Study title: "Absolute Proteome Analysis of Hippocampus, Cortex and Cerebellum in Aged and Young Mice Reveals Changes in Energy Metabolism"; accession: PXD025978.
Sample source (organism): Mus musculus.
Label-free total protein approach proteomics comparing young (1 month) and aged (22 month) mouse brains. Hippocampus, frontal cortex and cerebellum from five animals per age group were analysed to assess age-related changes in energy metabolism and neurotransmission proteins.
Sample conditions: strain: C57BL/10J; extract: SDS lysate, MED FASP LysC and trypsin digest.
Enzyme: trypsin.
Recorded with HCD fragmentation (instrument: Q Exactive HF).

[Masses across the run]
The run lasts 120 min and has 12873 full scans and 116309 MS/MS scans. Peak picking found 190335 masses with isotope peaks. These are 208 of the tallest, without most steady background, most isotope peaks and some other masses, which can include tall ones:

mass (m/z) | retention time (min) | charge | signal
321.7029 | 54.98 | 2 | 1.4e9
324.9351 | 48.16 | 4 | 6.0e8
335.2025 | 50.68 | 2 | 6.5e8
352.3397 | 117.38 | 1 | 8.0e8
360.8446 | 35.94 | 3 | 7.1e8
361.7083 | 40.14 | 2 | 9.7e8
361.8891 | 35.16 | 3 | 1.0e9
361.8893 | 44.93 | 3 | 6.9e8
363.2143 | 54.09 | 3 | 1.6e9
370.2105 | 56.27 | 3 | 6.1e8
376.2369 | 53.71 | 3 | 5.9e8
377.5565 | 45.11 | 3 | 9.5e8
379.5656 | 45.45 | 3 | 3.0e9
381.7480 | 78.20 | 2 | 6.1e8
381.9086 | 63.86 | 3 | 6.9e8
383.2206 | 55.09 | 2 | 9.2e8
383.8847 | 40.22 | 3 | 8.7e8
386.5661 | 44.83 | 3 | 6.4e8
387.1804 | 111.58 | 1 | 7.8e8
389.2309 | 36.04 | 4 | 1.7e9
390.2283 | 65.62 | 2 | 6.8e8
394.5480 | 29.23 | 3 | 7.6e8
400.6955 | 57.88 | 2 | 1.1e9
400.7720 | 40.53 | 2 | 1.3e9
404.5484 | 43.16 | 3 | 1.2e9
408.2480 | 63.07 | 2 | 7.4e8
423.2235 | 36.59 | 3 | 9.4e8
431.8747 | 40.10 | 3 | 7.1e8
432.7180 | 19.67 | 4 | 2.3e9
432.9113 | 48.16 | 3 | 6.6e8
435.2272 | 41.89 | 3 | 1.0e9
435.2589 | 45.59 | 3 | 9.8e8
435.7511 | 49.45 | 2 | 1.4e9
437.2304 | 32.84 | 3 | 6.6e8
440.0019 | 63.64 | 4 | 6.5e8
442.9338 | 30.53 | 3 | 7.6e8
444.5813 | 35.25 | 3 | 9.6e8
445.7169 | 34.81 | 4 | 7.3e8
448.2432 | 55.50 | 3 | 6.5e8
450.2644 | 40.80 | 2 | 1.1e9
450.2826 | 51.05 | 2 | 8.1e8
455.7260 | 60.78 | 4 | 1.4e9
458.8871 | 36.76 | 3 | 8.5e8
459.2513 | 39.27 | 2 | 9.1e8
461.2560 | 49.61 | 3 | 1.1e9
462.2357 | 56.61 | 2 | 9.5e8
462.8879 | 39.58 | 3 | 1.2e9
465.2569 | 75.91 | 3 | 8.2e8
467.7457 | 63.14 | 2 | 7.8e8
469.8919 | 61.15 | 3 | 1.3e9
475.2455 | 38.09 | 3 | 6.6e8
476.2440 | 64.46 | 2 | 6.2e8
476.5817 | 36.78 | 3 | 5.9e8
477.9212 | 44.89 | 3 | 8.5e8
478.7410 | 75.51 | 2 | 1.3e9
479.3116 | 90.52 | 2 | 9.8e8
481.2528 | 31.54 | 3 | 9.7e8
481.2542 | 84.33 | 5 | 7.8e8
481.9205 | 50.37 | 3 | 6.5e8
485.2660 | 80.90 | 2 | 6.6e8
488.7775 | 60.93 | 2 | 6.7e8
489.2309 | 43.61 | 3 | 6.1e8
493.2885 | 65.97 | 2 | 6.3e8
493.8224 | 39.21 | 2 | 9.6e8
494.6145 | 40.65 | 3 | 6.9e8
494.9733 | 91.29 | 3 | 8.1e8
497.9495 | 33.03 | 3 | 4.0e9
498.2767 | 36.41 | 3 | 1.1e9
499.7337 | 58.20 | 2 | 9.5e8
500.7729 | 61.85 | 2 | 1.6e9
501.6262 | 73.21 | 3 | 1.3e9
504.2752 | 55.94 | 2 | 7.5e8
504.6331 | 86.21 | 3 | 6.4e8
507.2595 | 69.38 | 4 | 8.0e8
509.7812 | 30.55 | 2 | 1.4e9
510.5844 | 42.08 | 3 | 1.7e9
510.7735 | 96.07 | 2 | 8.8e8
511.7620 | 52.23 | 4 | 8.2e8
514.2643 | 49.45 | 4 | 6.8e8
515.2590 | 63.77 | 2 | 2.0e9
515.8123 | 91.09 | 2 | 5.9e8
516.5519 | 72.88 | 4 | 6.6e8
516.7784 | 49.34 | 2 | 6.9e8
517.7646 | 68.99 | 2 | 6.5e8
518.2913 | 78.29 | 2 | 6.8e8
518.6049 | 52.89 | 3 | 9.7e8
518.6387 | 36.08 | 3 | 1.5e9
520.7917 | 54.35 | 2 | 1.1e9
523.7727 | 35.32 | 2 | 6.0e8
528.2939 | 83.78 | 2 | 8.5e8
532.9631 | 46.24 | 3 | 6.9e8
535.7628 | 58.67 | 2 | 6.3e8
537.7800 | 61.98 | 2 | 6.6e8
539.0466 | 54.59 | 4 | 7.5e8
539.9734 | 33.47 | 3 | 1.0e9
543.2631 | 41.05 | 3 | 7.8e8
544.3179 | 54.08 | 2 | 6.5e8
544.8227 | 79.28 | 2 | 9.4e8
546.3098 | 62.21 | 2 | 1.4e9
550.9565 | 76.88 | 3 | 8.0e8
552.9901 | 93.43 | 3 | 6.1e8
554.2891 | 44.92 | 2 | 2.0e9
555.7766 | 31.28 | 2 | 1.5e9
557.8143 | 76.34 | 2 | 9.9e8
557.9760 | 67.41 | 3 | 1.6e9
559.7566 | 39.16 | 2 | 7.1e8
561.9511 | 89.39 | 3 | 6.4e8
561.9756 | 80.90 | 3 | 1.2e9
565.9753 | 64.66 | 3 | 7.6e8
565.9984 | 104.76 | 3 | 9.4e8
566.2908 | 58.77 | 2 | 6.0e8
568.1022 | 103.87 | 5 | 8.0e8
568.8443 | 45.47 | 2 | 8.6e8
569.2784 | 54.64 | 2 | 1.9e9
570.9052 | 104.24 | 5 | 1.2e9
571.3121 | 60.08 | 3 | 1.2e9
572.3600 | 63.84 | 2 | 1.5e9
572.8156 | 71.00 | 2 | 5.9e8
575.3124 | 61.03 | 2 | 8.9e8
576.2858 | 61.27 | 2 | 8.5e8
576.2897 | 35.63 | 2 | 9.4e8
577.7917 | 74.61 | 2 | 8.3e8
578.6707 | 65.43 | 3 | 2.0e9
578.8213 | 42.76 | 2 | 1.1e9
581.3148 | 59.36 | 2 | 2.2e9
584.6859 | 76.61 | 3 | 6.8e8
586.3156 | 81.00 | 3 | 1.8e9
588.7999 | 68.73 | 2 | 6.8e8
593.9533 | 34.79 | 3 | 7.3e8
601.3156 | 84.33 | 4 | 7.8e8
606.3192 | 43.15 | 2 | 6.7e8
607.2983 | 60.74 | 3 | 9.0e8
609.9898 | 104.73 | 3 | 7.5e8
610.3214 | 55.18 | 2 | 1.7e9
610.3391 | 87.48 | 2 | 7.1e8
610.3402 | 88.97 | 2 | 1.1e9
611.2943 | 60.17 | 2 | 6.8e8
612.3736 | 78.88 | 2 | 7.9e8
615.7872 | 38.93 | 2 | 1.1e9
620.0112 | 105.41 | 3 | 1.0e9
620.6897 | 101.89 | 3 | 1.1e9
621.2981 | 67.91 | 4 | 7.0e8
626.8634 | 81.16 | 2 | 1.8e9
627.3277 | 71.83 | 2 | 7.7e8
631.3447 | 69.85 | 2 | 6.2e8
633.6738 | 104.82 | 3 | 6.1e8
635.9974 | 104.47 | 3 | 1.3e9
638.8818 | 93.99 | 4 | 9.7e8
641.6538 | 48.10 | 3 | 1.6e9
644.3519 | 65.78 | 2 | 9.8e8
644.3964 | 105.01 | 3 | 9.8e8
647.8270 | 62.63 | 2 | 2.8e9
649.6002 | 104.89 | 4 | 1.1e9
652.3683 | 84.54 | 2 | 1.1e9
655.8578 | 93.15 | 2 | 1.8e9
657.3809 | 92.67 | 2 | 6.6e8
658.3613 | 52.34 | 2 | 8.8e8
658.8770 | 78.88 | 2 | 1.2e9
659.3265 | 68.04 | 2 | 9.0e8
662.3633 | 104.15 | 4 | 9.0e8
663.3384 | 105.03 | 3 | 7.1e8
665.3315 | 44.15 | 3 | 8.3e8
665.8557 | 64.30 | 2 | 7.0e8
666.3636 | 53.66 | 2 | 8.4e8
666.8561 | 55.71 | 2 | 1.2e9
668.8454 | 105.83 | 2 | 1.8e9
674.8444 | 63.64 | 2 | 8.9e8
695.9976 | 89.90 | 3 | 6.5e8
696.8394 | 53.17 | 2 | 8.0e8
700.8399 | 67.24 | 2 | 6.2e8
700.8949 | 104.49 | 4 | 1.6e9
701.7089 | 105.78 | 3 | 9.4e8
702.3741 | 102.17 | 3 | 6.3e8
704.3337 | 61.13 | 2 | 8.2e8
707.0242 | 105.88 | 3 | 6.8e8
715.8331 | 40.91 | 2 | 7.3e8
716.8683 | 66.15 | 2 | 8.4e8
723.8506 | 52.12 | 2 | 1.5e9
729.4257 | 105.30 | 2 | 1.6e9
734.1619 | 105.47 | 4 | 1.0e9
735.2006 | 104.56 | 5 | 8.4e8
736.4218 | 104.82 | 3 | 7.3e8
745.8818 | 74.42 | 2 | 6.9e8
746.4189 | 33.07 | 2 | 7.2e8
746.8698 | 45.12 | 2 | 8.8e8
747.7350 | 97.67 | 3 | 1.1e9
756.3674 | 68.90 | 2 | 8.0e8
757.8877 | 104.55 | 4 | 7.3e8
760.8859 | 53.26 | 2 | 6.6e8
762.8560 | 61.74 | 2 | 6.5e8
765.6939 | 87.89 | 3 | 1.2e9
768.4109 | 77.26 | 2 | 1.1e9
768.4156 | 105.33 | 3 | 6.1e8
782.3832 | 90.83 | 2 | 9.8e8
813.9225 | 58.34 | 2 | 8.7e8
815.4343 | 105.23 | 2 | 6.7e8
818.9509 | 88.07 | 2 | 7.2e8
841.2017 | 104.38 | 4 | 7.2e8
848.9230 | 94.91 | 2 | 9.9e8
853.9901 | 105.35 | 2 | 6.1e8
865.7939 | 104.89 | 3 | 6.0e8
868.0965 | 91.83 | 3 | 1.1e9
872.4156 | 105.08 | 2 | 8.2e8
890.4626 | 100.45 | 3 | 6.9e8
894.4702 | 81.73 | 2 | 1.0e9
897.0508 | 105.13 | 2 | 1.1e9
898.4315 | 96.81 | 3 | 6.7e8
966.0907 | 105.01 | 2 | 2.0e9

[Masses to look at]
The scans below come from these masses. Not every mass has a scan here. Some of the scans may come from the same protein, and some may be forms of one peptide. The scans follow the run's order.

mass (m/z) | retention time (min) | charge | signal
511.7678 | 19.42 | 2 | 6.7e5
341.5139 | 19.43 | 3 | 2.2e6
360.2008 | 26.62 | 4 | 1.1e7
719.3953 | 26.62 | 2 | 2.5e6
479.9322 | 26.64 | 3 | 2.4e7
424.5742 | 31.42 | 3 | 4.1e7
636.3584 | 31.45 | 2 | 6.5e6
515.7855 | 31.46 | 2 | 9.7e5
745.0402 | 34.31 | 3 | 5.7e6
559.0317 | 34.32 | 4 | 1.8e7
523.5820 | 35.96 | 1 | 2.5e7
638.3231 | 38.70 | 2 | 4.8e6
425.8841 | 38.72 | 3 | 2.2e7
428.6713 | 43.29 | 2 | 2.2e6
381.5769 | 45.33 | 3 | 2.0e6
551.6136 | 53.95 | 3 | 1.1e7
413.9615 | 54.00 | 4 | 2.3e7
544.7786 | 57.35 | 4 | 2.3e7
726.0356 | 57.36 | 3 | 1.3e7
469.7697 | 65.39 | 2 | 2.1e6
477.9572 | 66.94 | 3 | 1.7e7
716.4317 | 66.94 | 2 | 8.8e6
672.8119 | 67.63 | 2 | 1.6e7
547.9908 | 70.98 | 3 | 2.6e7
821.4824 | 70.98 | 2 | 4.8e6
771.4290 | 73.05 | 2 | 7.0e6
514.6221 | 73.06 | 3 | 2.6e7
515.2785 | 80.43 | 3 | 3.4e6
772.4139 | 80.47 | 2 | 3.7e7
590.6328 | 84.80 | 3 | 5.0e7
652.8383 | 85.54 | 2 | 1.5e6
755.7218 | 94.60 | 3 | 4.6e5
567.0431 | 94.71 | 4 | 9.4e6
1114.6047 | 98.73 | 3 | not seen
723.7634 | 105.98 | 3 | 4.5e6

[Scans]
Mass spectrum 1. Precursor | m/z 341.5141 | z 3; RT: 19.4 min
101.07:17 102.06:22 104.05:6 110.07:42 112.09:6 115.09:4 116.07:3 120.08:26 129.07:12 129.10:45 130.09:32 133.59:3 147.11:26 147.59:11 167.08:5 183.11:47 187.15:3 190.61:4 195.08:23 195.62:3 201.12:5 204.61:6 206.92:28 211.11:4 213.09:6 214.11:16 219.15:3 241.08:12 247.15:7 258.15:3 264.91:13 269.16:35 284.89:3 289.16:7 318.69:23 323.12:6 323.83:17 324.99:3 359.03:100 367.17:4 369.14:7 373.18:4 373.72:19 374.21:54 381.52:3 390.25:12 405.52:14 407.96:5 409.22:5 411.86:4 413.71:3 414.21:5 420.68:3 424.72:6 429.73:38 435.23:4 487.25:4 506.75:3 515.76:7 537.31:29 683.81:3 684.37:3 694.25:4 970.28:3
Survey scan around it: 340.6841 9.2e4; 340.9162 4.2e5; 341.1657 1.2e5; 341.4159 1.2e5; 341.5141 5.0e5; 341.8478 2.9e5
Best hit: EEQVFRSK
Confidence in the match: 60%
What each peak is: y1 147.11, y3 390.25, y3^2 195.62, y4 537.31, y4^2 269.16, y5^2 318.69, y1-18 129.10, y1-17 130.09, y6-18^2 373.72, y6-17^2 374.21, b2-18 241.08, b3-18 369.14, a1 102.06, imm. Q 101.07, imm. R-17 112.09, imm. F 120.08

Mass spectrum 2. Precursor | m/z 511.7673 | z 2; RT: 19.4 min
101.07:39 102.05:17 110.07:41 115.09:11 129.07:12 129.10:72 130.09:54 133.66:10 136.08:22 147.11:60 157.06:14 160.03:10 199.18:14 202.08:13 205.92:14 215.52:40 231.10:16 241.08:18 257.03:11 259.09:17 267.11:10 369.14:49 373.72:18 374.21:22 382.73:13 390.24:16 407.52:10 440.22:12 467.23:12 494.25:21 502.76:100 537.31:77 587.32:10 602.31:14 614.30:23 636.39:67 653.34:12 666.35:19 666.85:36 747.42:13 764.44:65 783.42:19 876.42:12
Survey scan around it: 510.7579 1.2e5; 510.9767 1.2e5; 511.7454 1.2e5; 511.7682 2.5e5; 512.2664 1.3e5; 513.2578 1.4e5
Best hit: EEQVFRSK
Confidence in the match: 90%
What each peak is: y1 147.11, y3 390.24, y4 537.31, y5 636.39, y6 764.44, y6^2 382.73, b2 259.09, b7 876.42, y1-18 129.10, y1-17 130.09, y6-17 747.42, y6-18^2 373.72, y6-17^2 374.21, b2-18 241.08, b3-18 369.14, a1 102.05, a2 231.10, prec-18^2 502.76, imm. Q 101.07

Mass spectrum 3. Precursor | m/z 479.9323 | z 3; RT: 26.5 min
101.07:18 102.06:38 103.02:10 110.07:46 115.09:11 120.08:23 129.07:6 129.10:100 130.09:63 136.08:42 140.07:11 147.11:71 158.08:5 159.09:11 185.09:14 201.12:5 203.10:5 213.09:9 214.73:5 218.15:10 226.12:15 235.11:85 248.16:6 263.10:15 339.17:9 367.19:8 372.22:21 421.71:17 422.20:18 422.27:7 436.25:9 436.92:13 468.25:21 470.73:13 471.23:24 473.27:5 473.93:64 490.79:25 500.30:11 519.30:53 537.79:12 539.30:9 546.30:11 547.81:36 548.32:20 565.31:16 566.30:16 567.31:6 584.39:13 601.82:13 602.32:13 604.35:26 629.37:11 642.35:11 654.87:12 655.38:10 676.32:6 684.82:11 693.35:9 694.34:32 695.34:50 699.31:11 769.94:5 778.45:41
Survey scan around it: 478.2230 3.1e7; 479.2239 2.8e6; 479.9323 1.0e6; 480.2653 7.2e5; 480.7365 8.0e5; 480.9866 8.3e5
Best hit: ETLNHRIVEQAK
Confidence in the match: 99%
What each peak is: y1 147.11, y2 218.15, y8^2 490.79, y9^2 547.81, y10^2 604.35, y11^2 654.87, y11^3 436.92, y1-18 129.10, y1-17 130.09, y2-17 201.12, y9-17^2 539.30, b2-18 213.09, b6-18^2 367.19, b8-18^2 473.27, b9-18^2 537.79, b10-18^2 601.82, b10-17^2 602.32, a1 102.06, a2 203.10, prec-18^3 473.93, imm. Q 101.07, imm. H 110.07

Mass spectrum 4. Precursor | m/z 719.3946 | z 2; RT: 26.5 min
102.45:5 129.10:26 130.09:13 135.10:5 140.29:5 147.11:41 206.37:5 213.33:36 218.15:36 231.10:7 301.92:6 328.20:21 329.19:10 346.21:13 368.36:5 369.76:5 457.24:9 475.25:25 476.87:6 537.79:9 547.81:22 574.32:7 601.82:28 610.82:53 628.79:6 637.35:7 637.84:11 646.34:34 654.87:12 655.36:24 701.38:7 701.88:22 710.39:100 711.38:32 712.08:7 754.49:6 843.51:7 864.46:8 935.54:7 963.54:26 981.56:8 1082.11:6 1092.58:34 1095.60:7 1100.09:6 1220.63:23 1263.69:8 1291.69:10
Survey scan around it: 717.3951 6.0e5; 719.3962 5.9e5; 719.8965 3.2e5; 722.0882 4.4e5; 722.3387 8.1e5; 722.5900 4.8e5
Same neutral mass as scan 3, at another charge and at about the same time. Shared peaks include that scan's y1, y2, y9^2 and y11^2.
Best hit: ETLNHRIVEQAK
Confidence in the match: 99%
What each peak is: y1 147.11, y2 218.15, y3 346.21, y4 475.25, y5 574.32, y7 843.51, y9^2 547.81, y11^2 654.87, b2 231.10, b7 864.46, b8 963.54, b9 1092.58, b10 1220.63, b10^2 610.82, b11 1291.69, b11^2 646.34, y1-18 129.10, y1-17 130.09, y3-18 328.20, y3-17 329.19, y4-18 457.24, b9-18^2 537.79, b10-18^2 601.82, b11-18^2 637.35, b11-17^2 637.84, a8 935.54, a11 1263.69, prec-18^2 710.39

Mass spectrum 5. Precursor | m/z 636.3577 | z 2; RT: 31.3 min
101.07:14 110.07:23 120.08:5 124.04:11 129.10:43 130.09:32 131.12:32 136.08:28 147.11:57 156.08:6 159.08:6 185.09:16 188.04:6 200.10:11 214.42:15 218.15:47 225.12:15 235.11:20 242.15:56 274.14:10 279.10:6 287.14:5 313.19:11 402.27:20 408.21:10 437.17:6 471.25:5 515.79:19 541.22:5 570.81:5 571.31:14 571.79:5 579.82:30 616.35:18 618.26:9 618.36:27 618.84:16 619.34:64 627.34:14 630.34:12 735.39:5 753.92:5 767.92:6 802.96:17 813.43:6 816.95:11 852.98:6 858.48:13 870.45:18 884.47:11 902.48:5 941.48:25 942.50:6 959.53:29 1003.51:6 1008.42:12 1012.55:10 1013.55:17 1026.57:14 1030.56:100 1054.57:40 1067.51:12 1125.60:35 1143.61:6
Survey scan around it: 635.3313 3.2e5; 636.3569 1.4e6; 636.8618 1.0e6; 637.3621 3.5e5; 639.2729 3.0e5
Best hit: LQATNARDALAK
Confidence in the match: 99%
What each peak is: y1 147.11, y2 218.15, y4 402.27, y8 858.48, y9 959.53, y10 1030.56, y10^2 515.79, y11^2 579.82, b2 242.15, b3 313.19, b8 870.45, b9 941.48, b9^2 471.25, b10 1054.57, b11 1125.60, y1-18 129.10, y1-17 130.09, y9-17 942.50, y10-18 1012.55, y10-17 1013.55, y11-18^2 570.81, y11-17^2 571.31, b2-17 225.12, a10 1026.57, prec-18^2 627.34, QA internal 200.10, ATN internal 287.14, imm. Q 101.07

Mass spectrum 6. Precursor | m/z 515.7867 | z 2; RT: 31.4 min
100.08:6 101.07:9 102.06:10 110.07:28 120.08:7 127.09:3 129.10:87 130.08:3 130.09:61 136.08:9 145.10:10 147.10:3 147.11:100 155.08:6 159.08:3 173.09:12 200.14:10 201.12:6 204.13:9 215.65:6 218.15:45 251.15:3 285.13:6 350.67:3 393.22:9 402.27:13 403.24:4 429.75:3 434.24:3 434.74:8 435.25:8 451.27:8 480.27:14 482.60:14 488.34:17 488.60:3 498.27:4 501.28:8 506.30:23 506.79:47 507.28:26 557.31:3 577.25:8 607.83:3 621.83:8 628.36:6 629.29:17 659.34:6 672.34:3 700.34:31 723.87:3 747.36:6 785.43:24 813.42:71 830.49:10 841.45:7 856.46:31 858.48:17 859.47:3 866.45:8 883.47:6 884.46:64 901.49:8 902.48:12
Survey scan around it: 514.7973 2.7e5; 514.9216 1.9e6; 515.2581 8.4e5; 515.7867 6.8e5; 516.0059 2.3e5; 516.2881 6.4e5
Compared with scan 5, the neutral mass is about 241.14 Da lighter. The two peak together, so the shorter may have broken off the longer in the ion source. Recurring here: that scan's y1, y2, y4 and y8. Shifted by that mass, divided by the ion's charge: that scan's b9 to 700.34 (b7 here), b9^2 to 350.67 (b7^2 here), b10 to 813.42 (b8 here), b11 to 884.46 (b9 here).
Best hit: ATNARDALAK
Confidence in the match: 99%
What each peak is: y1 147.11, y2 218.15, y4 402.27, y8 858.48, y8^2 429.75, y9^2 480.27, b2 173.09, b7 700.34, b7^2 350.67, b8 813.42, b9 884.46, y1-18 129.10, y1-17 130.09, y2-18 200.14, y2-17 201.12, y8-17 841.45, b2-18 155.08, b9-18 866.45, a2 145.10, a8 785.43, a9 856.46

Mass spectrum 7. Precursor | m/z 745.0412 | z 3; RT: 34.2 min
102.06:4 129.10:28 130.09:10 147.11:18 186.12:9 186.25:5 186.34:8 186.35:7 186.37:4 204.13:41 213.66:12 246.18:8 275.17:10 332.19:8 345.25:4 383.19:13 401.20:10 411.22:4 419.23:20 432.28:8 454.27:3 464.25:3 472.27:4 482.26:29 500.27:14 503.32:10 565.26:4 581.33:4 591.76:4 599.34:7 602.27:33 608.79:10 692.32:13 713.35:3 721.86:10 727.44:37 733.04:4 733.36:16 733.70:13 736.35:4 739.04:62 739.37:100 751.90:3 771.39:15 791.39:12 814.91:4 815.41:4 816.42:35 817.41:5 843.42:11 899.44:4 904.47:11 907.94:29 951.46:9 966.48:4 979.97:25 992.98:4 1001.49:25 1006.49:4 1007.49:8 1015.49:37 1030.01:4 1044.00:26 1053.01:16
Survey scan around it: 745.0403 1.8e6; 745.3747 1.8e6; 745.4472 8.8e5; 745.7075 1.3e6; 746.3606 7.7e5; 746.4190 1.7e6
Best hit: QMARDERNQSIIVSGESGAGK
Confidence in the match: 99%
What each peak is: y1 147.11, y2 204.13, y3 275.17, y4 332.19, y5 419.23, y8 692.32, y9 791.39, y10 904.47, y15^2 751.90, y16^2 816.42, b5 602.27, b9^2 565.26, b12^2 721.86, b13^2 771.39, b14^2 814.91, b15^2 843.42, b16^2 907.94, b17^2 951.46, b18^2 979.97, b19^2 1015.49, b20^2 1044.00, y1-18 129.10, y1-17 130.09, y2-18 186.12, y11-18^2 500.27, b12-17^2 713.35, b16-17^2 899.44, b19-18^2 1006.49, prec-18^3 739.04, prec-17^3 739.37, imm. E 102.06, b14^2 13C 815.41

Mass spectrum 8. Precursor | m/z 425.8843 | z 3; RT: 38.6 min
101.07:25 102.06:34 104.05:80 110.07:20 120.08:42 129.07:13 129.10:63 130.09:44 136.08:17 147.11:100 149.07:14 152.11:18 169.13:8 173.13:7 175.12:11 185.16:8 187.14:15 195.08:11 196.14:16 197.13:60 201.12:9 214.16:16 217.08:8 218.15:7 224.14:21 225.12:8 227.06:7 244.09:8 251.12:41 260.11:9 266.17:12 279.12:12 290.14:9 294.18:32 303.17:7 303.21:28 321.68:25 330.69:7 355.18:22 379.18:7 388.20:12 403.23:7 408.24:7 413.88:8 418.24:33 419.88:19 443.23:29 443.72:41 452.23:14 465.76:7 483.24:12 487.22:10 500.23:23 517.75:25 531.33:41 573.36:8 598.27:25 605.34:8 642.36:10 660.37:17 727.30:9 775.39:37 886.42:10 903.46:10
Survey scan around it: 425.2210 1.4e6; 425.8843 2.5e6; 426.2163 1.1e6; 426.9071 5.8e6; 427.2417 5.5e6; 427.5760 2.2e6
Best hit: QLMQDELDRK
Confidence in the match: 99%
What each peak is: y1 147.11, y2 303.21, y2^2 152.11, y3 418.24, y4 531.33, y4^2 266.17, y5 660.37, y5^2 330.69, y6 775.39, y6^2 388.20, y7 903.46, y7^2 452.23, y8^2 517.75, y1-18 129.10, y1-17 130.09, y5-18 642.36, y5-18^2 321.68, y7-17 886.42, y7-18^2 443.23, y7-17^2 443.72, b2-18 224.14, b2-17 225.12, b3-18 355.18, b4-18 483.24, b5-18 598.27, a1 101.07, a2 214.16, prec-18^3 419.88, QD internal 244.09, MQ internal 260.11, imm. E 102.06, imm. M 104.05

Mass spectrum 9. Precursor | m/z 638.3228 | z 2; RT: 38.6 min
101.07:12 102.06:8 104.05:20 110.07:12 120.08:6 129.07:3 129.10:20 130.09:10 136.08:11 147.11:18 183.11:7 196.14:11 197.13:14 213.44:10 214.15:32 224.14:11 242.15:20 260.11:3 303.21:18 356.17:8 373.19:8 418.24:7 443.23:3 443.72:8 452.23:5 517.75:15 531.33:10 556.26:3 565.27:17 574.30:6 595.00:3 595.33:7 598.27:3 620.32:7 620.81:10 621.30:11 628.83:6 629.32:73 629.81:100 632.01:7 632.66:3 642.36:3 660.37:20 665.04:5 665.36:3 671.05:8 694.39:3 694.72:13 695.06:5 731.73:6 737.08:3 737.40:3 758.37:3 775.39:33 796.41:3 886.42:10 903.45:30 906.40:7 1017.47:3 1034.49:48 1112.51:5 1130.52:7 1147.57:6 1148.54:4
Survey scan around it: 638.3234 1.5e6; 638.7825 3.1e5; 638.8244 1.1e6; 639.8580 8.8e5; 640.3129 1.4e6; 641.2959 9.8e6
Same neutral mass as scan 8, in a different charge state and at about the same time. The peaks in common include that scan's y2, y3, y4, y5, y6, y7, y7^2 and y8^2.
Best hit: QLMQDELDRK
Confidence in the match: 99%
What each peak is: y1 147.11, y2 303.21, y3 418.24, y4 531.33, y5 660.37, y6 775.39, y7 903.45, y7^2 452.23, y8 1034.49, y8^2 517.75, y9 1147.57, y9^2 574.30, b2 242.15, b3 373.19, b9^2 565.27, y1-18 129.10, y1-17 130.09, y5-18 642.36, y6-17 758.37, y7-17 886.42, y7-18^2 443.23, y7-17^2 443.72, y8-17 1017.47, b2-18 224.14, b3-17 356.17, b5-18 598.27, b9-17 1112.51, b9-18^2 556.26, a1 101.07, a2 214.15, prec-18^2 629.32, prec-17^2 629.81, MQ internal 260.11, imm. E 102.06, imm. M 104.05

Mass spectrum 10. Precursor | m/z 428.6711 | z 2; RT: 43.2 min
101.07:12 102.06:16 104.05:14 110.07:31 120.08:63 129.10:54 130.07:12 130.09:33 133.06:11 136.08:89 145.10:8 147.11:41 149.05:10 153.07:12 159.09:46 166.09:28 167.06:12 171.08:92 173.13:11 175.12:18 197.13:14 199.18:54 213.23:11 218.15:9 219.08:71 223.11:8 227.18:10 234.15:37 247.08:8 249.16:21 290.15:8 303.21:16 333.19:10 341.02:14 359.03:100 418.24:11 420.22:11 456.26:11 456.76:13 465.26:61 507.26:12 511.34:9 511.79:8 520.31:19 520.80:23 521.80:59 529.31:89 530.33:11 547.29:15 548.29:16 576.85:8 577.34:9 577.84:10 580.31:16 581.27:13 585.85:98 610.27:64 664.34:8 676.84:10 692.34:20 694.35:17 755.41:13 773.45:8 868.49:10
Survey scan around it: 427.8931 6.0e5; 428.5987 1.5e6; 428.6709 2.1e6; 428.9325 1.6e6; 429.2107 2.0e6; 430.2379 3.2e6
Best hit: DMCSWSK
Confidence in the match: 98%
What each peak is: y1 147.11, y2 234.15, y3 420.22, y4 507.26, y5 610.27, b2 247.08, y1-18 129.10, y1-17 130.09, a2 219.08, imm. M 104.05, imm. W 159.09
Another precursor seems to contribute: LLQRLLEDRK, 3+, precursor 428.60. Ions: b2 227.18, y2 303.21, y3 418.24, b4 511.34, y4 547.29, y6 773.45

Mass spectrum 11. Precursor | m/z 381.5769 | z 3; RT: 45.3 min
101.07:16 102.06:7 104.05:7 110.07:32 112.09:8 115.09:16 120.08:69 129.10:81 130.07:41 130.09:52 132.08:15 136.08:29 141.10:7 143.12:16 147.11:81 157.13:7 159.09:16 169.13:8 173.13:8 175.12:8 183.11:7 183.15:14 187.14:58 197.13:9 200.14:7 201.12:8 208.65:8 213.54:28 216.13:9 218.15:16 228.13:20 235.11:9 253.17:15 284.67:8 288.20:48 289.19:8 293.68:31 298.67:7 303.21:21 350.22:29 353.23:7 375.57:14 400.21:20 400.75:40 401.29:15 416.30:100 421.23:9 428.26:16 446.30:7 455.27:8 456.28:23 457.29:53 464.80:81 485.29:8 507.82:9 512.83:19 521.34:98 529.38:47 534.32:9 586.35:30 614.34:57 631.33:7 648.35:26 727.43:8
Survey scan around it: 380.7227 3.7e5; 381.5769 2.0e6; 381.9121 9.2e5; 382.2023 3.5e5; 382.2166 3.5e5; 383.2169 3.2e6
Best hit: TIRGWLLRK
Confidence in the match: 99%
What each peak is: y1 147.11, y2 303.21, y3 416.30, y3^2 208.65, y4 529.38, y7^2 464.80, y8^2 521.34, b4 428.26, b5 614.34, b6 727.43, y1-18 129.10, y1-17 130.09, y3-17^2 200.14, y7-17^2 456.28, y8-17^2 512.83, b2-18 197.13, b3-18 353.23, b5-18^2 298.67, a2 187.14, a5 586.35, prec-18^3 375.57, RGW internal 400.21, imm. R-17 112.09, imm. W 159.09

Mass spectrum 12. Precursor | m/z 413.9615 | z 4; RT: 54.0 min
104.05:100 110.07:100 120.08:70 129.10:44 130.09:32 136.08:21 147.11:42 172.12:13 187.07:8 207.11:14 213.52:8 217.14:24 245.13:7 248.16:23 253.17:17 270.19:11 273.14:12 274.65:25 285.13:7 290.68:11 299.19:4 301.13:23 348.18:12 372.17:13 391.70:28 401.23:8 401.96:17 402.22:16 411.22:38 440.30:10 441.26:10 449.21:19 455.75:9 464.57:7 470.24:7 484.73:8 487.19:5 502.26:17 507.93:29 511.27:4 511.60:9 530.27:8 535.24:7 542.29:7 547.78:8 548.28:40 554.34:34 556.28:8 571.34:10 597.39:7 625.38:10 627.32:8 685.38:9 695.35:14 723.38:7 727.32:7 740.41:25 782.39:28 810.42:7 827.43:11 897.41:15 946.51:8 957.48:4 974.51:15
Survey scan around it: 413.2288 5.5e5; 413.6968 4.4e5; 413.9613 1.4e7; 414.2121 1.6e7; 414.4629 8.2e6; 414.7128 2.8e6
Best hit: MLRLGNADSFHYTK
Confidence in the match: 99%
What each peak is: y1 147.11, y2 248.16, y3 411.22, y4 548.28, y4^2 274.65, y5 695.35, y5^2 348.18, y6 782.39, y6^2 391.70, y7 897.41, y7^2 449.21, y8^2 484.73, y12^3 470.24, y13^3 507.93, b2 245.13, b3 401.23, b5 571.34, b6 685.38, y1-18 129.10, y1-17 130.09, y4-18 530.27, a2 217.14, AD internal 187.07, LR internal 270.19, HY-28 internal 273.14, FH internal 285.13, HY internal 301.13, SFH internal 372.17, LRLG internal 440.30, RLGN internal 441.26, imm. M 104.05, imm. H 110.07, imm. F 120.08, imm. Y 136.08

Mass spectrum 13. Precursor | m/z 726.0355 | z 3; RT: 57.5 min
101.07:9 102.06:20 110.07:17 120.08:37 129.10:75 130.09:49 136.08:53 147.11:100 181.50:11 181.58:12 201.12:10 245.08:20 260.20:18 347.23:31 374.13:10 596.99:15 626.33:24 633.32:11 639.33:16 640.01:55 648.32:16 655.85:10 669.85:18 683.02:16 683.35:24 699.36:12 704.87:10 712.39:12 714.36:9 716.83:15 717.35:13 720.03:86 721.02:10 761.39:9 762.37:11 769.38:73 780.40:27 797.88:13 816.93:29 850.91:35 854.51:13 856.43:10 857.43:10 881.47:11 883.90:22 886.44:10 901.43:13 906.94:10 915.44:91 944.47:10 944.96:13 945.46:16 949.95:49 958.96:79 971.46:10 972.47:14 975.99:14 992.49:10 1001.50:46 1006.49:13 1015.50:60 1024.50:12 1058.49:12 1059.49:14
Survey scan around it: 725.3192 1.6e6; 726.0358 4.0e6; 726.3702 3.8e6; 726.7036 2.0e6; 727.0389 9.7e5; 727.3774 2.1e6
Best hit: EEERPQIRGAELEYESLK
Confidence in the match: 90%
What each peak is: y1 147.11, y2 260.20, y3 347.23, y5 639.33, y7 881.47, y14^2 816.93, y15^3 596.99, y16^3 640.01, y17^3 683.02, b11^2 648.32, b12^2 704.87, b13^2 769.38, b14^2 850.91, b15^2 915.44, b16^2 958.96, b17^2 1015.50, y1-18 129.10, y1-17 130.09, y8-18 992.49, b15-17^2 906.94, b16-18^2 949.95, b17-18^2 1006.49, a1 102.06, prec-18^3 720.03, SL internal 201.12, imm. Q 101.07, imm. Y 136.08, y17^3 13C 683.35

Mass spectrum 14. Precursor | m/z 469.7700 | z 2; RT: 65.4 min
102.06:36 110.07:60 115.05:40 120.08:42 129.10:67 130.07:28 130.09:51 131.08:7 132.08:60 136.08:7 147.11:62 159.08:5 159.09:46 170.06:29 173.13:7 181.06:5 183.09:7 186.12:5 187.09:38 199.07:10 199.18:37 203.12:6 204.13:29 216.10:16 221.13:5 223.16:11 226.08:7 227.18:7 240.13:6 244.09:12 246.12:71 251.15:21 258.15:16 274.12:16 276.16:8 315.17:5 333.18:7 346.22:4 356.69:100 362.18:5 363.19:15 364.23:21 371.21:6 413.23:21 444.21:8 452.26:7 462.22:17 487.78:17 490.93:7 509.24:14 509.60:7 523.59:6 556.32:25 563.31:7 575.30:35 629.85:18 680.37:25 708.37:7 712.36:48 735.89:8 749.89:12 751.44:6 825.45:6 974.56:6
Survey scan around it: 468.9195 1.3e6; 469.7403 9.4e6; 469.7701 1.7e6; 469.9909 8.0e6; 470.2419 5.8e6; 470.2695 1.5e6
Best hit: LLHLEEGK
Confidence in the match: 99%
What each peak is: y1 147.11, y2 204.13, y3 333.18, y4 462.22, y5 575.30, y6 712.36, y6^2 356.69, y7 825.45, y7^2 413.23, b2 227.18, b3 364.23, y1-18 129.10, y1-17 130.09, y2-18 186.12, y3-18 315.17, y4-18 444.21, b3-18 346.22, a2 199.18, HLEE internal 509.24, imm. E 102.06, imm. H 110.07

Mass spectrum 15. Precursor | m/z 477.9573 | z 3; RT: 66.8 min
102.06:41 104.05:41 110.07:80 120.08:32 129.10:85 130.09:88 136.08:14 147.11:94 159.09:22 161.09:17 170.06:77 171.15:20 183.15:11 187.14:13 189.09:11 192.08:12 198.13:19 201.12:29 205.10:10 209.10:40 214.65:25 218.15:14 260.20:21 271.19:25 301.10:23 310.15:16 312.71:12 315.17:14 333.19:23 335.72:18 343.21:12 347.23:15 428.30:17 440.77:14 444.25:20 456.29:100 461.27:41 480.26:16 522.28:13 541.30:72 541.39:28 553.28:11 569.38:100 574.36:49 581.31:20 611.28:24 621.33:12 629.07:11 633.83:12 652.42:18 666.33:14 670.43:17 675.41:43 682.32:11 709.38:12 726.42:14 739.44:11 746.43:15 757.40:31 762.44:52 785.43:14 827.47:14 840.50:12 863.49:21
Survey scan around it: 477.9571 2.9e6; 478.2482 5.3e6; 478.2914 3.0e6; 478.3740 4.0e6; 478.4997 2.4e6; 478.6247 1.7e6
Best hit: VRSLLTSTINSIK
Confidence in the match: 99%
What each peak is: y1 147.11, y2 260.20, y3 347.23, y4 461.27, y5 574.36, y6 675.41, y7 762.44, y8 863.49, b3 343.21, b4 456.29, b5 569.38, b6 670.43, b6^2 335.72, y1-18 129.10, y1-17 130.09, y4-17 444.25, b2-17^2 120.08, b6-18 652.42, b7-18 739.44, b8-18 840.50, a4 428.30, a5 541.39, TS-28 internal 161.09, TS internal 189.09, SL internal 201.12, INS internal 315.17

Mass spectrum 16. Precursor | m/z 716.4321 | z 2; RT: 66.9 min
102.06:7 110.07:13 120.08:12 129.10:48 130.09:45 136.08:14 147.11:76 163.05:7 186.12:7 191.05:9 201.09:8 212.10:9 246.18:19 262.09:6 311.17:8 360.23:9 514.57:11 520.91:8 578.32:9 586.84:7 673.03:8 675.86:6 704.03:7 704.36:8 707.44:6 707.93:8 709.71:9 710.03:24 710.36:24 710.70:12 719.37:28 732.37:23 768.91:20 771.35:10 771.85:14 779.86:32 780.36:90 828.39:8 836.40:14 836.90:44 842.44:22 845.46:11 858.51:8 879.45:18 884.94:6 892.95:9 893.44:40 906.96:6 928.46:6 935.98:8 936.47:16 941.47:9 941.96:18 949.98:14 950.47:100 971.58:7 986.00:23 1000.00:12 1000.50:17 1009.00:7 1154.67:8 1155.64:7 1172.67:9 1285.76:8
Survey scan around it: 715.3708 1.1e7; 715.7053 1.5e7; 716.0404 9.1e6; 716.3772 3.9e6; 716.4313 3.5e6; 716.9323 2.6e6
Best hit: VRSLLTSTINSIK
Confidence in the match: 90%
What each peak is: y1 147.11, b8 858.51, b9 971.58, b11 1172.67, b11^2 586.84, b12 1285.76, y1-18 129.10, y1-17 130.09, y8-18 845.46, b11-18 1154.67, b11-17 1155.64, b11-17^2 578.32, prec-17^2 707.93

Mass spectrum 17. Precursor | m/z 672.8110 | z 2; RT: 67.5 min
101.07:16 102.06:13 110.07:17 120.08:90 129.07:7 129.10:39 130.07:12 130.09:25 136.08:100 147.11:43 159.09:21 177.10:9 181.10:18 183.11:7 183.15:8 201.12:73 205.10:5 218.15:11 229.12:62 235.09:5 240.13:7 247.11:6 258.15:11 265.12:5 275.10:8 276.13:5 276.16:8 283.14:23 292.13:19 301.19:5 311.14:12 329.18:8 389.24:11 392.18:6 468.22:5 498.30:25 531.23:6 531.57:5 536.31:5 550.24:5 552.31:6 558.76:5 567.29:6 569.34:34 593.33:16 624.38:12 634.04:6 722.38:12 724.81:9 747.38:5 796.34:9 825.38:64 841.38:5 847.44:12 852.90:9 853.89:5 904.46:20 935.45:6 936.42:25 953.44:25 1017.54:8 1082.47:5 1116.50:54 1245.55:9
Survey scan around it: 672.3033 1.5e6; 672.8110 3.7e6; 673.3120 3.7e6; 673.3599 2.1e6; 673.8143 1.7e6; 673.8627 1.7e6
Best hit: VEYQCEGFLEK
Confidence in the match: 99%
What each peak is: y1 147.11, y2 276.16, y3 389.24, y4 536.31, y5 593.33, y6 722.38, y7 825.38, y8 953.44, y9 1116.50, y9^2 558.76, y10 1245.55, b2 229.12, b3 392.18, y1-18 129.10, y1-17 130.09, y2-18 258.15, y8-18 935.45, y8-17 936.42, y8-18^2 468.22, y9-17^2 550.24, a2 201.12, GF-28 internal 177.10, GF internal 205.10, YQ internal 292.13, imm. Q 101.07, imm. E 102.06, imm. F 120.08, imm. Y 136.08
Another precursor seems to contribute: ISGAIGPCVSLNSK, 2+, precursor 673.36. Ions: b4 329.18, y8 847.44, y9 904.46, y10 1017.54

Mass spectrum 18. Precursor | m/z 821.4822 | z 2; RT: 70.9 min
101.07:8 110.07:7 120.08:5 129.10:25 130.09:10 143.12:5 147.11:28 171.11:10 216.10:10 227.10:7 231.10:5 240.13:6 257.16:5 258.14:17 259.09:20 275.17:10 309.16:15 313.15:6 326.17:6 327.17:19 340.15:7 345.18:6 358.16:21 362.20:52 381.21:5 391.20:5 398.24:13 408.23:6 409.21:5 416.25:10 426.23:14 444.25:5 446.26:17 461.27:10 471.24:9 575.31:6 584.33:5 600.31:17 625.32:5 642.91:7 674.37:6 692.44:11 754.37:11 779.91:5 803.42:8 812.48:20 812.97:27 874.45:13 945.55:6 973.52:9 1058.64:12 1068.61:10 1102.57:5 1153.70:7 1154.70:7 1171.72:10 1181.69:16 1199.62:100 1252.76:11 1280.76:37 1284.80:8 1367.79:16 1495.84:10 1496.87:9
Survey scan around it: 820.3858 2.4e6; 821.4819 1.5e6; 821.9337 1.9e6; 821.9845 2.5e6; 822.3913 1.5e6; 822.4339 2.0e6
Best hit: EEVLILRSQLVSQK
Confidence in the match: 99%
What each peak is: y1 147.11, y2 275.17, y3 362.20, y4 461.27, y8 945.55, y9 1058.64, y10 1171.72, y11 1284.80, y11^2 642.91, y12^2 692.44, b2 259.09, b3 358.16, b4 471.24, b5 584.33, b9 1068.61, b10 1181.69, b11 1280.76, b12 1367.79, b13 1495.84, y1-18 129.10, y1-17 130.09, y2-18 257.16, y2-17 258.14, y3-17 345.18, y4-17 444.25, y10-18 1153.70, y10-17 1154.70, b3-18 340.15, a2 231.10, a11 1252.76, prec-18^2 812.48, prec-17^2 812.97, SQ internal 216.10, imm. Q 101.07
Another precursor seems to contribute: GLSSVPEVAEVEPTTK, 2+, precursor 821.93. Ions: b2 171.11, y4 446.26, y5 575.31, y6 674.37, y7 803.42, y8 874.45, y9 973.52, y10 1102.57, y11 1199.62

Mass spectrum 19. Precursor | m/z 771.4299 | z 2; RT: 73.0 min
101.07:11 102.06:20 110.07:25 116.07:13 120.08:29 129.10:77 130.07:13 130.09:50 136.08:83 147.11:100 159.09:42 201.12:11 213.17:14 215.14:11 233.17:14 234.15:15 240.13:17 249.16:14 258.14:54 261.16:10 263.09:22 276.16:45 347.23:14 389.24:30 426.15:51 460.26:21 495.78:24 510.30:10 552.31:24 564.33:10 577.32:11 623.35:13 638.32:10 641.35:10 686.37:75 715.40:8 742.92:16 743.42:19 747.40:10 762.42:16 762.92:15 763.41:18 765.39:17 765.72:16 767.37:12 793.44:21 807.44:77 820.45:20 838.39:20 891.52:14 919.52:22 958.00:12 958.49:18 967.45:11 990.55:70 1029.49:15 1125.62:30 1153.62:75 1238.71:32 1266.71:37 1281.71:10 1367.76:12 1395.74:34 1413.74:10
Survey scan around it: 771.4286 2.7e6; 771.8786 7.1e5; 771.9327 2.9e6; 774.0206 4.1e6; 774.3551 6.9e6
Best hit: IFFRAGQVAYLEK
Confidence in the match: 99%
What each peak is: y1 147.11, y2 276.16, y3 389.24, y4 552.31, y5 623.35, y11 1281.71, y11^2 641.35, b2 261.16, b4 564.33, b7 820.45, b8 919.52, b8^2 460.26, b9 990.55, b9^2 495.78, b10 1153.62, b10^2 577.32, b11 1266.71, b12 1395.74, y1-18 129.10, y1-17 130.09, y2-18 258.14, a2 233.17, a8 891.52, a10 1125.62, a11 1238.71, a12 1367.76, prec-18^2 762.42, prec-17^2 762.92, imm. Q 101.07, imm. E 102.06, imm. F 120.08, imm. Y 136.08, prec-17^2 13C 763.41

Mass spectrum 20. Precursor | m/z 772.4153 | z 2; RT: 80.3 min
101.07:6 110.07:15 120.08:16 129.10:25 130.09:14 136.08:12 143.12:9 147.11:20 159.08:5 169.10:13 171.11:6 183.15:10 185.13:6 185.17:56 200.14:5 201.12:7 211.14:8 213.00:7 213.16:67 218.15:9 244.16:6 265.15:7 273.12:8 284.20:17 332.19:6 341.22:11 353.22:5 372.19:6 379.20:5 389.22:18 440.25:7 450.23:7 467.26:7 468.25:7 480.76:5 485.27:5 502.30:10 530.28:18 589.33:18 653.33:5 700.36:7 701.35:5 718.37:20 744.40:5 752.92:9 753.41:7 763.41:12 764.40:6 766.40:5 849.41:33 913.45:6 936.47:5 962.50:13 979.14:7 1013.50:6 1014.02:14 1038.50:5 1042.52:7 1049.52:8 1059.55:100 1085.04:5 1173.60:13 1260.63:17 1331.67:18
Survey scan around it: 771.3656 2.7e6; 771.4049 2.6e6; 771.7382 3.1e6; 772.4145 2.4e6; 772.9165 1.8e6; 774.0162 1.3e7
Best hit: VLASNPIMESIGNAK
Confidence in the match: 99%
What each peak is: y1 147.11, y2 218.15, y3 332.19, y4 389.22, y5 502.30, y6 589.33, y7 718.37, y8 849.41, y9 962.50, y10 1059.55, y10^2 530.28, y11 1173.60, y12 1260.63, y13 1331.67, b2 213.16, b3 284.20, b5 485.27, b10 1042.52, y1-18 129.10, y1-17 130.09, y2-18 200.14, y2-17 201.12, y4-17 372.19, y7-18 700.36, y7-17 701.35, b4-18 353.22, b5-18 467.26, b5-17 468.25, a2 185.17, prec-18^2 763.41, IG-28 internal 143.12, AS internal 159.08, IG internal 171.11, PI-28 internal 183.15, LA internal 185.13, PI internal 211.14, ASN internal 273.12

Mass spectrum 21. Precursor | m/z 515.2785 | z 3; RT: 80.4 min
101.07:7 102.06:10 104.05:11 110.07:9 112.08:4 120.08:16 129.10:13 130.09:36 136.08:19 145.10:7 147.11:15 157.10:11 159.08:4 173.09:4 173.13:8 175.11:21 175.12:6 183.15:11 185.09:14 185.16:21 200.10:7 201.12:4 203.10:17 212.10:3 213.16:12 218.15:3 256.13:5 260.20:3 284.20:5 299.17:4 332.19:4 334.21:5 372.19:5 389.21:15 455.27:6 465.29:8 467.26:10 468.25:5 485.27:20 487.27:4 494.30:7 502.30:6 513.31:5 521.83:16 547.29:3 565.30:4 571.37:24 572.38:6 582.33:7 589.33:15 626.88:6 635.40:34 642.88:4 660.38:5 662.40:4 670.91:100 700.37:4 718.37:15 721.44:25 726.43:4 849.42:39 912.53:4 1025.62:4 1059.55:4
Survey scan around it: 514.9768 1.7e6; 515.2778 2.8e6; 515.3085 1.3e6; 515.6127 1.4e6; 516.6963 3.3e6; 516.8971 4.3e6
Same neutral mass as scan 20, at another charge and at about the same time. Recurring here: that scan's y2, y3, y4, y5, y6, y7, y8 and y10.
Best hit: VLASNPIMESIGNAK
Confidence in the match: 99%
What each peak is: y1 147.11, y2 218.15, y3 332.19, y4 389.21, y5 502.30, y6 589.33, y7 718.37, y8 849.42, y10 1059.55, b2 213.16, b3 284.20, b5 485.27, b6 582.33, y1-18 129.10, y1-17 130.09, y2-17 201.12, y4-17 372.19, y7-18 700.37, b5-18 467.26, b5-17 468.25, b6-17 565.30, a2 185.16, imm. E 102.06, imm. M 104.05

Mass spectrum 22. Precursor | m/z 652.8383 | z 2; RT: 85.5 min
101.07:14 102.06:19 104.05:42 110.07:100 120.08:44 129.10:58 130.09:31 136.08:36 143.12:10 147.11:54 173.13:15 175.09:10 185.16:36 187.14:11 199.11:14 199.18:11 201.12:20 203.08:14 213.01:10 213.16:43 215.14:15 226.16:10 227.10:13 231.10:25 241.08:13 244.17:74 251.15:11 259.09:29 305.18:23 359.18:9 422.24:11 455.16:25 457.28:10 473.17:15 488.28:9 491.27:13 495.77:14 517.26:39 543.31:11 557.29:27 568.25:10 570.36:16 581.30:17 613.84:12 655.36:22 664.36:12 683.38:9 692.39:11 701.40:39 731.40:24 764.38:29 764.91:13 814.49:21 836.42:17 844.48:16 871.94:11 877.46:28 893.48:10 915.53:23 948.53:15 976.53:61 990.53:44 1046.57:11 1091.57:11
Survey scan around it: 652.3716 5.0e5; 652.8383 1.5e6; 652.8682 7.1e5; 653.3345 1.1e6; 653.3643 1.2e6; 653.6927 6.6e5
Best hit: EEMTLMLNVPK
Confidence in the match: 90%
What each peak is: y1 147.11, y2 244.17, y4 457.28, y5 570.36, y6 701.40, y7 814.49, y8 915.53, y9 1046.57, b2 259.09, y1-18 129.10, y1-17 130.09, y2-18 226.16, b2-18 241.08, b4-18 473.17, a1 102.06, a2 231.10, MLN internal 359.18, imm. M 104.05

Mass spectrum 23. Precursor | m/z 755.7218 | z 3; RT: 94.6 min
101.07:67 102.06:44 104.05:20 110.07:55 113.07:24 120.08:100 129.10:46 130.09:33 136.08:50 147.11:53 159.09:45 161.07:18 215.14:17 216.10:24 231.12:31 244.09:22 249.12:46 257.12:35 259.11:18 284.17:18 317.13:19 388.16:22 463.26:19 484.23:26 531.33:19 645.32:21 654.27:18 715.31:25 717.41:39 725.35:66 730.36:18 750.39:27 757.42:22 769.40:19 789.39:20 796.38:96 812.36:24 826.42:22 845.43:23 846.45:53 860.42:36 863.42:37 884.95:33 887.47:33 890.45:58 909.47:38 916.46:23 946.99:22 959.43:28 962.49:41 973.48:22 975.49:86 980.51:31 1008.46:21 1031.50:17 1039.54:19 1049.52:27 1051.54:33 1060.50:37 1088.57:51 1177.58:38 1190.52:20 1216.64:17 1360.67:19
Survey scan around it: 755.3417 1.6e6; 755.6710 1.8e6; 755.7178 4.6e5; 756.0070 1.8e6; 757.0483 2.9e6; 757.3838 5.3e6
Best hit: GMQIRYNVSQLEEWLRDK
Confidence in the match: 99%
What each peak is: y1 147.11, y4 531.33, y5 717.41, y6 846.45, y7 975.49, y8 1088.57, y9 1216.64, b3 317.13, b7 863.42, b8 962.49, b9 1049.52, b10 1177.58, y1-18 129.10, y1-17 130.09, y14-18^2 909.47, b9-18 1031.50, a2 161.07, imm. Q 101.07, imm. E 102.06, imm. M 104.05, imm. Y 136.08, imm. W 159.09

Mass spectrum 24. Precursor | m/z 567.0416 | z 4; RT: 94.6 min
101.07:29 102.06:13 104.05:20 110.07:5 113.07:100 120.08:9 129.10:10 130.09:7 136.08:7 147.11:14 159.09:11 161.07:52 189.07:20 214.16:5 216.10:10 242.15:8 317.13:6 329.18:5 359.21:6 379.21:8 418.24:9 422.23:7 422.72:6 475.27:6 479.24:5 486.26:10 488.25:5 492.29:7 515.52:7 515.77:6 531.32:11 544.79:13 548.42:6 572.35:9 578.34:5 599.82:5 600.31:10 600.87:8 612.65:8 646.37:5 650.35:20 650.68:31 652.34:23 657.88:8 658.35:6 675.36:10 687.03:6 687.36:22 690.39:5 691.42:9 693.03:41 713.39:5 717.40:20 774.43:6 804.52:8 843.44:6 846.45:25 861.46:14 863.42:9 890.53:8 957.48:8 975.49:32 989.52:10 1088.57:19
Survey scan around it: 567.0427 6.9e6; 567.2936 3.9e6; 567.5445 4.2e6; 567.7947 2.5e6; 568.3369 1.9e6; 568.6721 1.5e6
Same neutral mass as scan 23, in a different charge state and at about the same time. Shared peaks include that scan's b3, b7, y1, y4, y5, y6, y7 and y8.
Best hit: GMQIRYNVSQLEEWLRDK
Confidence in the match: 99%
What each peak is: y1 147.11, y3 418.24, y4 531.32, y5 717.40, y5^2 359.21, y6 846.45, y7 975.49, y7^2 488.25, y8 1088.57, y8^2 544.79, y10^2 652.34, y14^3 612.65, y15^3 650.35, y16^3 693.03, b2 189.07, b3 317.13, b7 863.42, y1-18 129.10, y1-17 130.09, y7-18 957.48, y7-18^2 479.24, y9-18^2 599.82, y9-17^2 600.31, a2 161.07, QI-28 internal 214.16, SQ internal 216.10, QI internal 242.15, SQL internal 329.18, imm. Q 101.07, imm. E 102.06, imm. M 104.05, imm. Y 136.08, imm. W 159.09, y15^3 13C 650.68

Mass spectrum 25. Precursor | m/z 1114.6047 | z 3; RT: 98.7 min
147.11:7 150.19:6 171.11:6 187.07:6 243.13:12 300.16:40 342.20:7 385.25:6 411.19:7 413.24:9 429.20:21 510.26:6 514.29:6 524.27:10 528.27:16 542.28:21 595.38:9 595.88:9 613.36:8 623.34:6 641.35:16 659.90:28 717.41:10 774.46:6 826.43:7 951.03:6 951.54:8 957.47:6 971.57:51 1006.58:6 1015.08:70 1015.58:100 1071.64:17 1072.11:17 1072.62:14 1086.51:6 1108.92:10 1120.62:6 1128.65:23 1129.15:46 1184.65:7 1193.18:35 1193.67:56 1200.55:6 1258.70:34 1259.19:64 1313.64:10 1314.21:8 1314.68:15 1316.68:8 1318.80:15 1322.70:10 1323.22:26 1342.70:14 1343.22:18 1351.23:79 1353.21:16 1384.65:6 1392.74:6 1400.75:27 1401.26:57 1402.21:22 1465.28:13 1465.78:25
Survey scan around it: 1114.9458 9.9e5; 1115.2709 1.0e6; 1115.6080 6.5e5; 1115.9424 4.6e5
Best hit: IGELEVGQMENISPGQIIDEPIRPVNIPRK
Confidence in the match: 99%
What each peak is: y1 147.11, y10^2 595.38, y11 1318.80, y11^2 659.90, y12^2 717.41, y17^2 971.57, y18^2 1015.08, y19^2 1071.64, y20^2 1128.65, y21^2 1193.18, y22^2 1258.70, y23^2 1322.70, y24^2 1351.23, y25^2 1400.75, y26^2 1465.28, b2 171.11, b3 300.16, b4 413.24, b5 542.28, b6 641.35, b8 826.43, b9 957.47, b10 1086.51, b11 1200.55, b12 1313.64, y18-17^2 1006.58, y21-17^2 1184.65, y23-17^2 1314.21, y24-17^2 1342.70, b5-18 524.27, b6-18 623.34, a4 385.25, a5 514.29, a6 613.36, prec-17^3 1108.92, GE internal 187.07, EL internal 243.13, LEV internal 342.20, GELE internal 429.20, y10^2 13C 595.88, y18^2 13C 1015.58, y20^2 13C 1129.15, y21^2 13C 1193.67, y22^2 13C 1259.19, y25^2 13C 1401.26, y26^2 13C 1465.78

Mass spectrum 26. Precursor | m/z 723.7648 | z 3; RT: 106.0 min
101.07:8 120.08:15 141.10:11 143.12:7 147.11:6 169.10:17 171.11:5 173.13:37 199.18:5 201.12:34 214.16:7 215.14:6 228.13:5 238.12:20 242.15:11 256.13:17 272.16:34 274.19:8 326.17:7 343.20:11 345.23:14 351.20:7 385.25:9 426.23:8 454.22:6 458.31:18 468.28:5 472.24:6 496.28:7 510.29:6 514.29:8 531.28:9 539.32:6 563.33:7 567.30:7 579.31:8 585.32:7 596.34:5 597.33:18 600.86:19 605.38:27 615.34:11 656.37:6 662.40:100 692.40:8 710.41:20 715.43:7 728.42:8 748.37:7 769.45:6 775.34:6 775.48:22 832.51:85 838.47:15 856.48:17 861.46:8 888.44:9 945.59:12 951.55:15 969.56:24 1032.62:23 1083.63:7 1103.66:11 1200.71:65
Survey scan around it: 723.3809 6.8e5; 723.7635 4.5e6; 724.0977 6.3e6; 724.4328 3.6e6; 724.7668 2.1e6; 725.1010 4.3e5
Best hit: SLALETIQIPASLGLGFIARV
Confidence in the match: 99%
What each peak is: y2 274.19, y3 345.23, y4 458.31, y5 605.38, y6 662.40, y7 775.48, y8 832.51, y9 945.59, y10 1032.62, y11 1103.66, y12 1200.71, y12^2 600.86, b2 201.12, b3 272.16, b4 385.25, b5 514.29, b6 615.34, b7 728.42, b8 856.48, b9 969.56, b5-18 496.28, b6-18 597.33, b7-18 710.41, b8-18 838.47, b9-18 951.55, a2 173.13, PA-28 internal 141.10, LG-28 internal 143.12, PA internal 169.10, LG internal 171.11, IQ-28 internal 214.16, TI internal 215.14, GLG internal 228.13, PAS-18 internal 238.12, IQ internal 242.15, PAS internal 256.13, TIQ internal 343.20, PASLG internal 426.23, ETIQ internal 472.24, PASLGL internal 539.32, imm. Q 101.07, imm. F 120.08

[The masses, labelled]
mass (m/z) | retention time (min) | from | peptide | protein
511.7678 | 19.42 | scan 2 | EEQVFRSK | Myo5a
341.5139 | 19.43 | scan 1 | EEQVFRSK (uncertain) | Myo5a, if the peptide is right
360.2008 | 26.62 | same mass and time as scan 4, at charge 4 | ETLNHRIVEQAK | Myo5a
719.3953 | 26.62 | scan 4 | ETLNHRIVEQAK | Myo5a
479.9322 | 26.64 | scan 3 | ETLNHRIVEQAK | Myo5a
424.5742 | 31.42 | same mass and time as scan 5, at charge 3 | LQATNARDALAK | Myo5a
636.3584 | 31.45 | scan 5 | LQATNARDALAK | Myo5a
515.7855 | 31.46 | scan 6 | ATNARDALAK | Myo5a
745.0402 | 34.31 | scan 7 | QMARDERNQSIIVSGESGAGK | Myo5a
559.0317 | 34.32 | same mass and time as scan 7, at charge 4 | QMARDERNQSIIVSGESGAGK | Myo5a
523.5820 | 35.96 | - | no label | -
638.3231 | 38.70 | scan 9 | QLMQDELDRK | Myo5a
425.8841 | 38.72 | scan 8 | QLMQDELDRK | Myo5a
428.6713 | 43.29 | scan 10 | DMCSWSK | Myo5a
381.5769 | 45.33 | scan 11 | TIRGWLLRK | Myo5a
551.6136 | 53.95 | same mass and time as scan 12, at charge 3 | MLRLGNADSFHYTK | Myo5a
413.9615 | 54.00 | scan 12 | MLRLGNADSFHYTK | Myo5a
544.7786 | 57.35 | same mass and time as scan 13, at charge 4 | EEERPQIRGAELEYESLK | Myo5a
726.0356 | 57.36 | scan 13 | EEERPQIRGAELEYESLK | Myo5a
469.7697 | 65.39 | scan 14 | LLHLEEGK | Myo5a
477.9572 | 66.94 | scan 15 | VRSLLTSTINSIK | Myo5a
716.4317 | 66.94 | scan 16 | VRSLLTSTINSIK | Myo5a
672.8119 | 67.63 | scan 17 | VEYQCEGFLEK | Myo5a
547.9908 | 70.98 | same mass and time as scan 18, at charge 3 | EEVLILRSQLVSQK | Myo5a
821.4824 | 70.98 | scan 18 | EEVLILRSQLVSQK | Myo5a
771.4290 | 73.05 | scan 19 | IFFRAGQVAYLEK | Myo5a (or a close relative)
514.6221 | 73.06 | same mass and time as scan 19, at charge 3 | IFFRAGQVAYLEK | Myo5a (or a close relative)
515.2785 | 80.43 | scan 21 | VLASNPIMESIGNAK | Myo5a
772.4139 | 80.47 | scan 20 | VLASNPIMESIGNAK | Myo5a
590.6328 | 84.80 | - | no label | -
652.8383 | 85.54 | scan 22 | EEMTLMLNVPK | Myo5a
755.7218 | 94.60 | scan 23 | GMQIRYNVSQLEEWLRDK | Myo5a
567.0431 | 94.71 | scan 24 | GMQIRYNVSQLEEWLRDK | Myo5a
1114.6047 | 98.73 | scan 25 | IGELEVGQMENISPGQIIDEPIRPVNIPRK | Myo5a
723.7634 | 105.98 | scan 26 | SLALETIQIPASLGLGFIARV | Myo5a

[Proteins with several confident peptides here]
- Scans 2, 3, 4, 5, 6, 7, 8, 9, 10, 11, 12, 13, 14, 15, 16, 17, 18, 19, 20, 21, 22, 23, 24, 25 and 26: 20 peptides of Unconventional myosin-Va (Myo5a, Q99104). These scans cover residues 39-46, 149-169, 196-210, 276-289, 394-405, 557-567, 748-760, 776-784, 1039-1050, 1097-1107, 1170-1187, 1190-1207, 1264-1277, 1438-1467, 1527-1539, 1707-1731 and 1833-1853 of its 1853 residues. 1 of the peptides could also come from a close relative. Scan 1 may belong here too.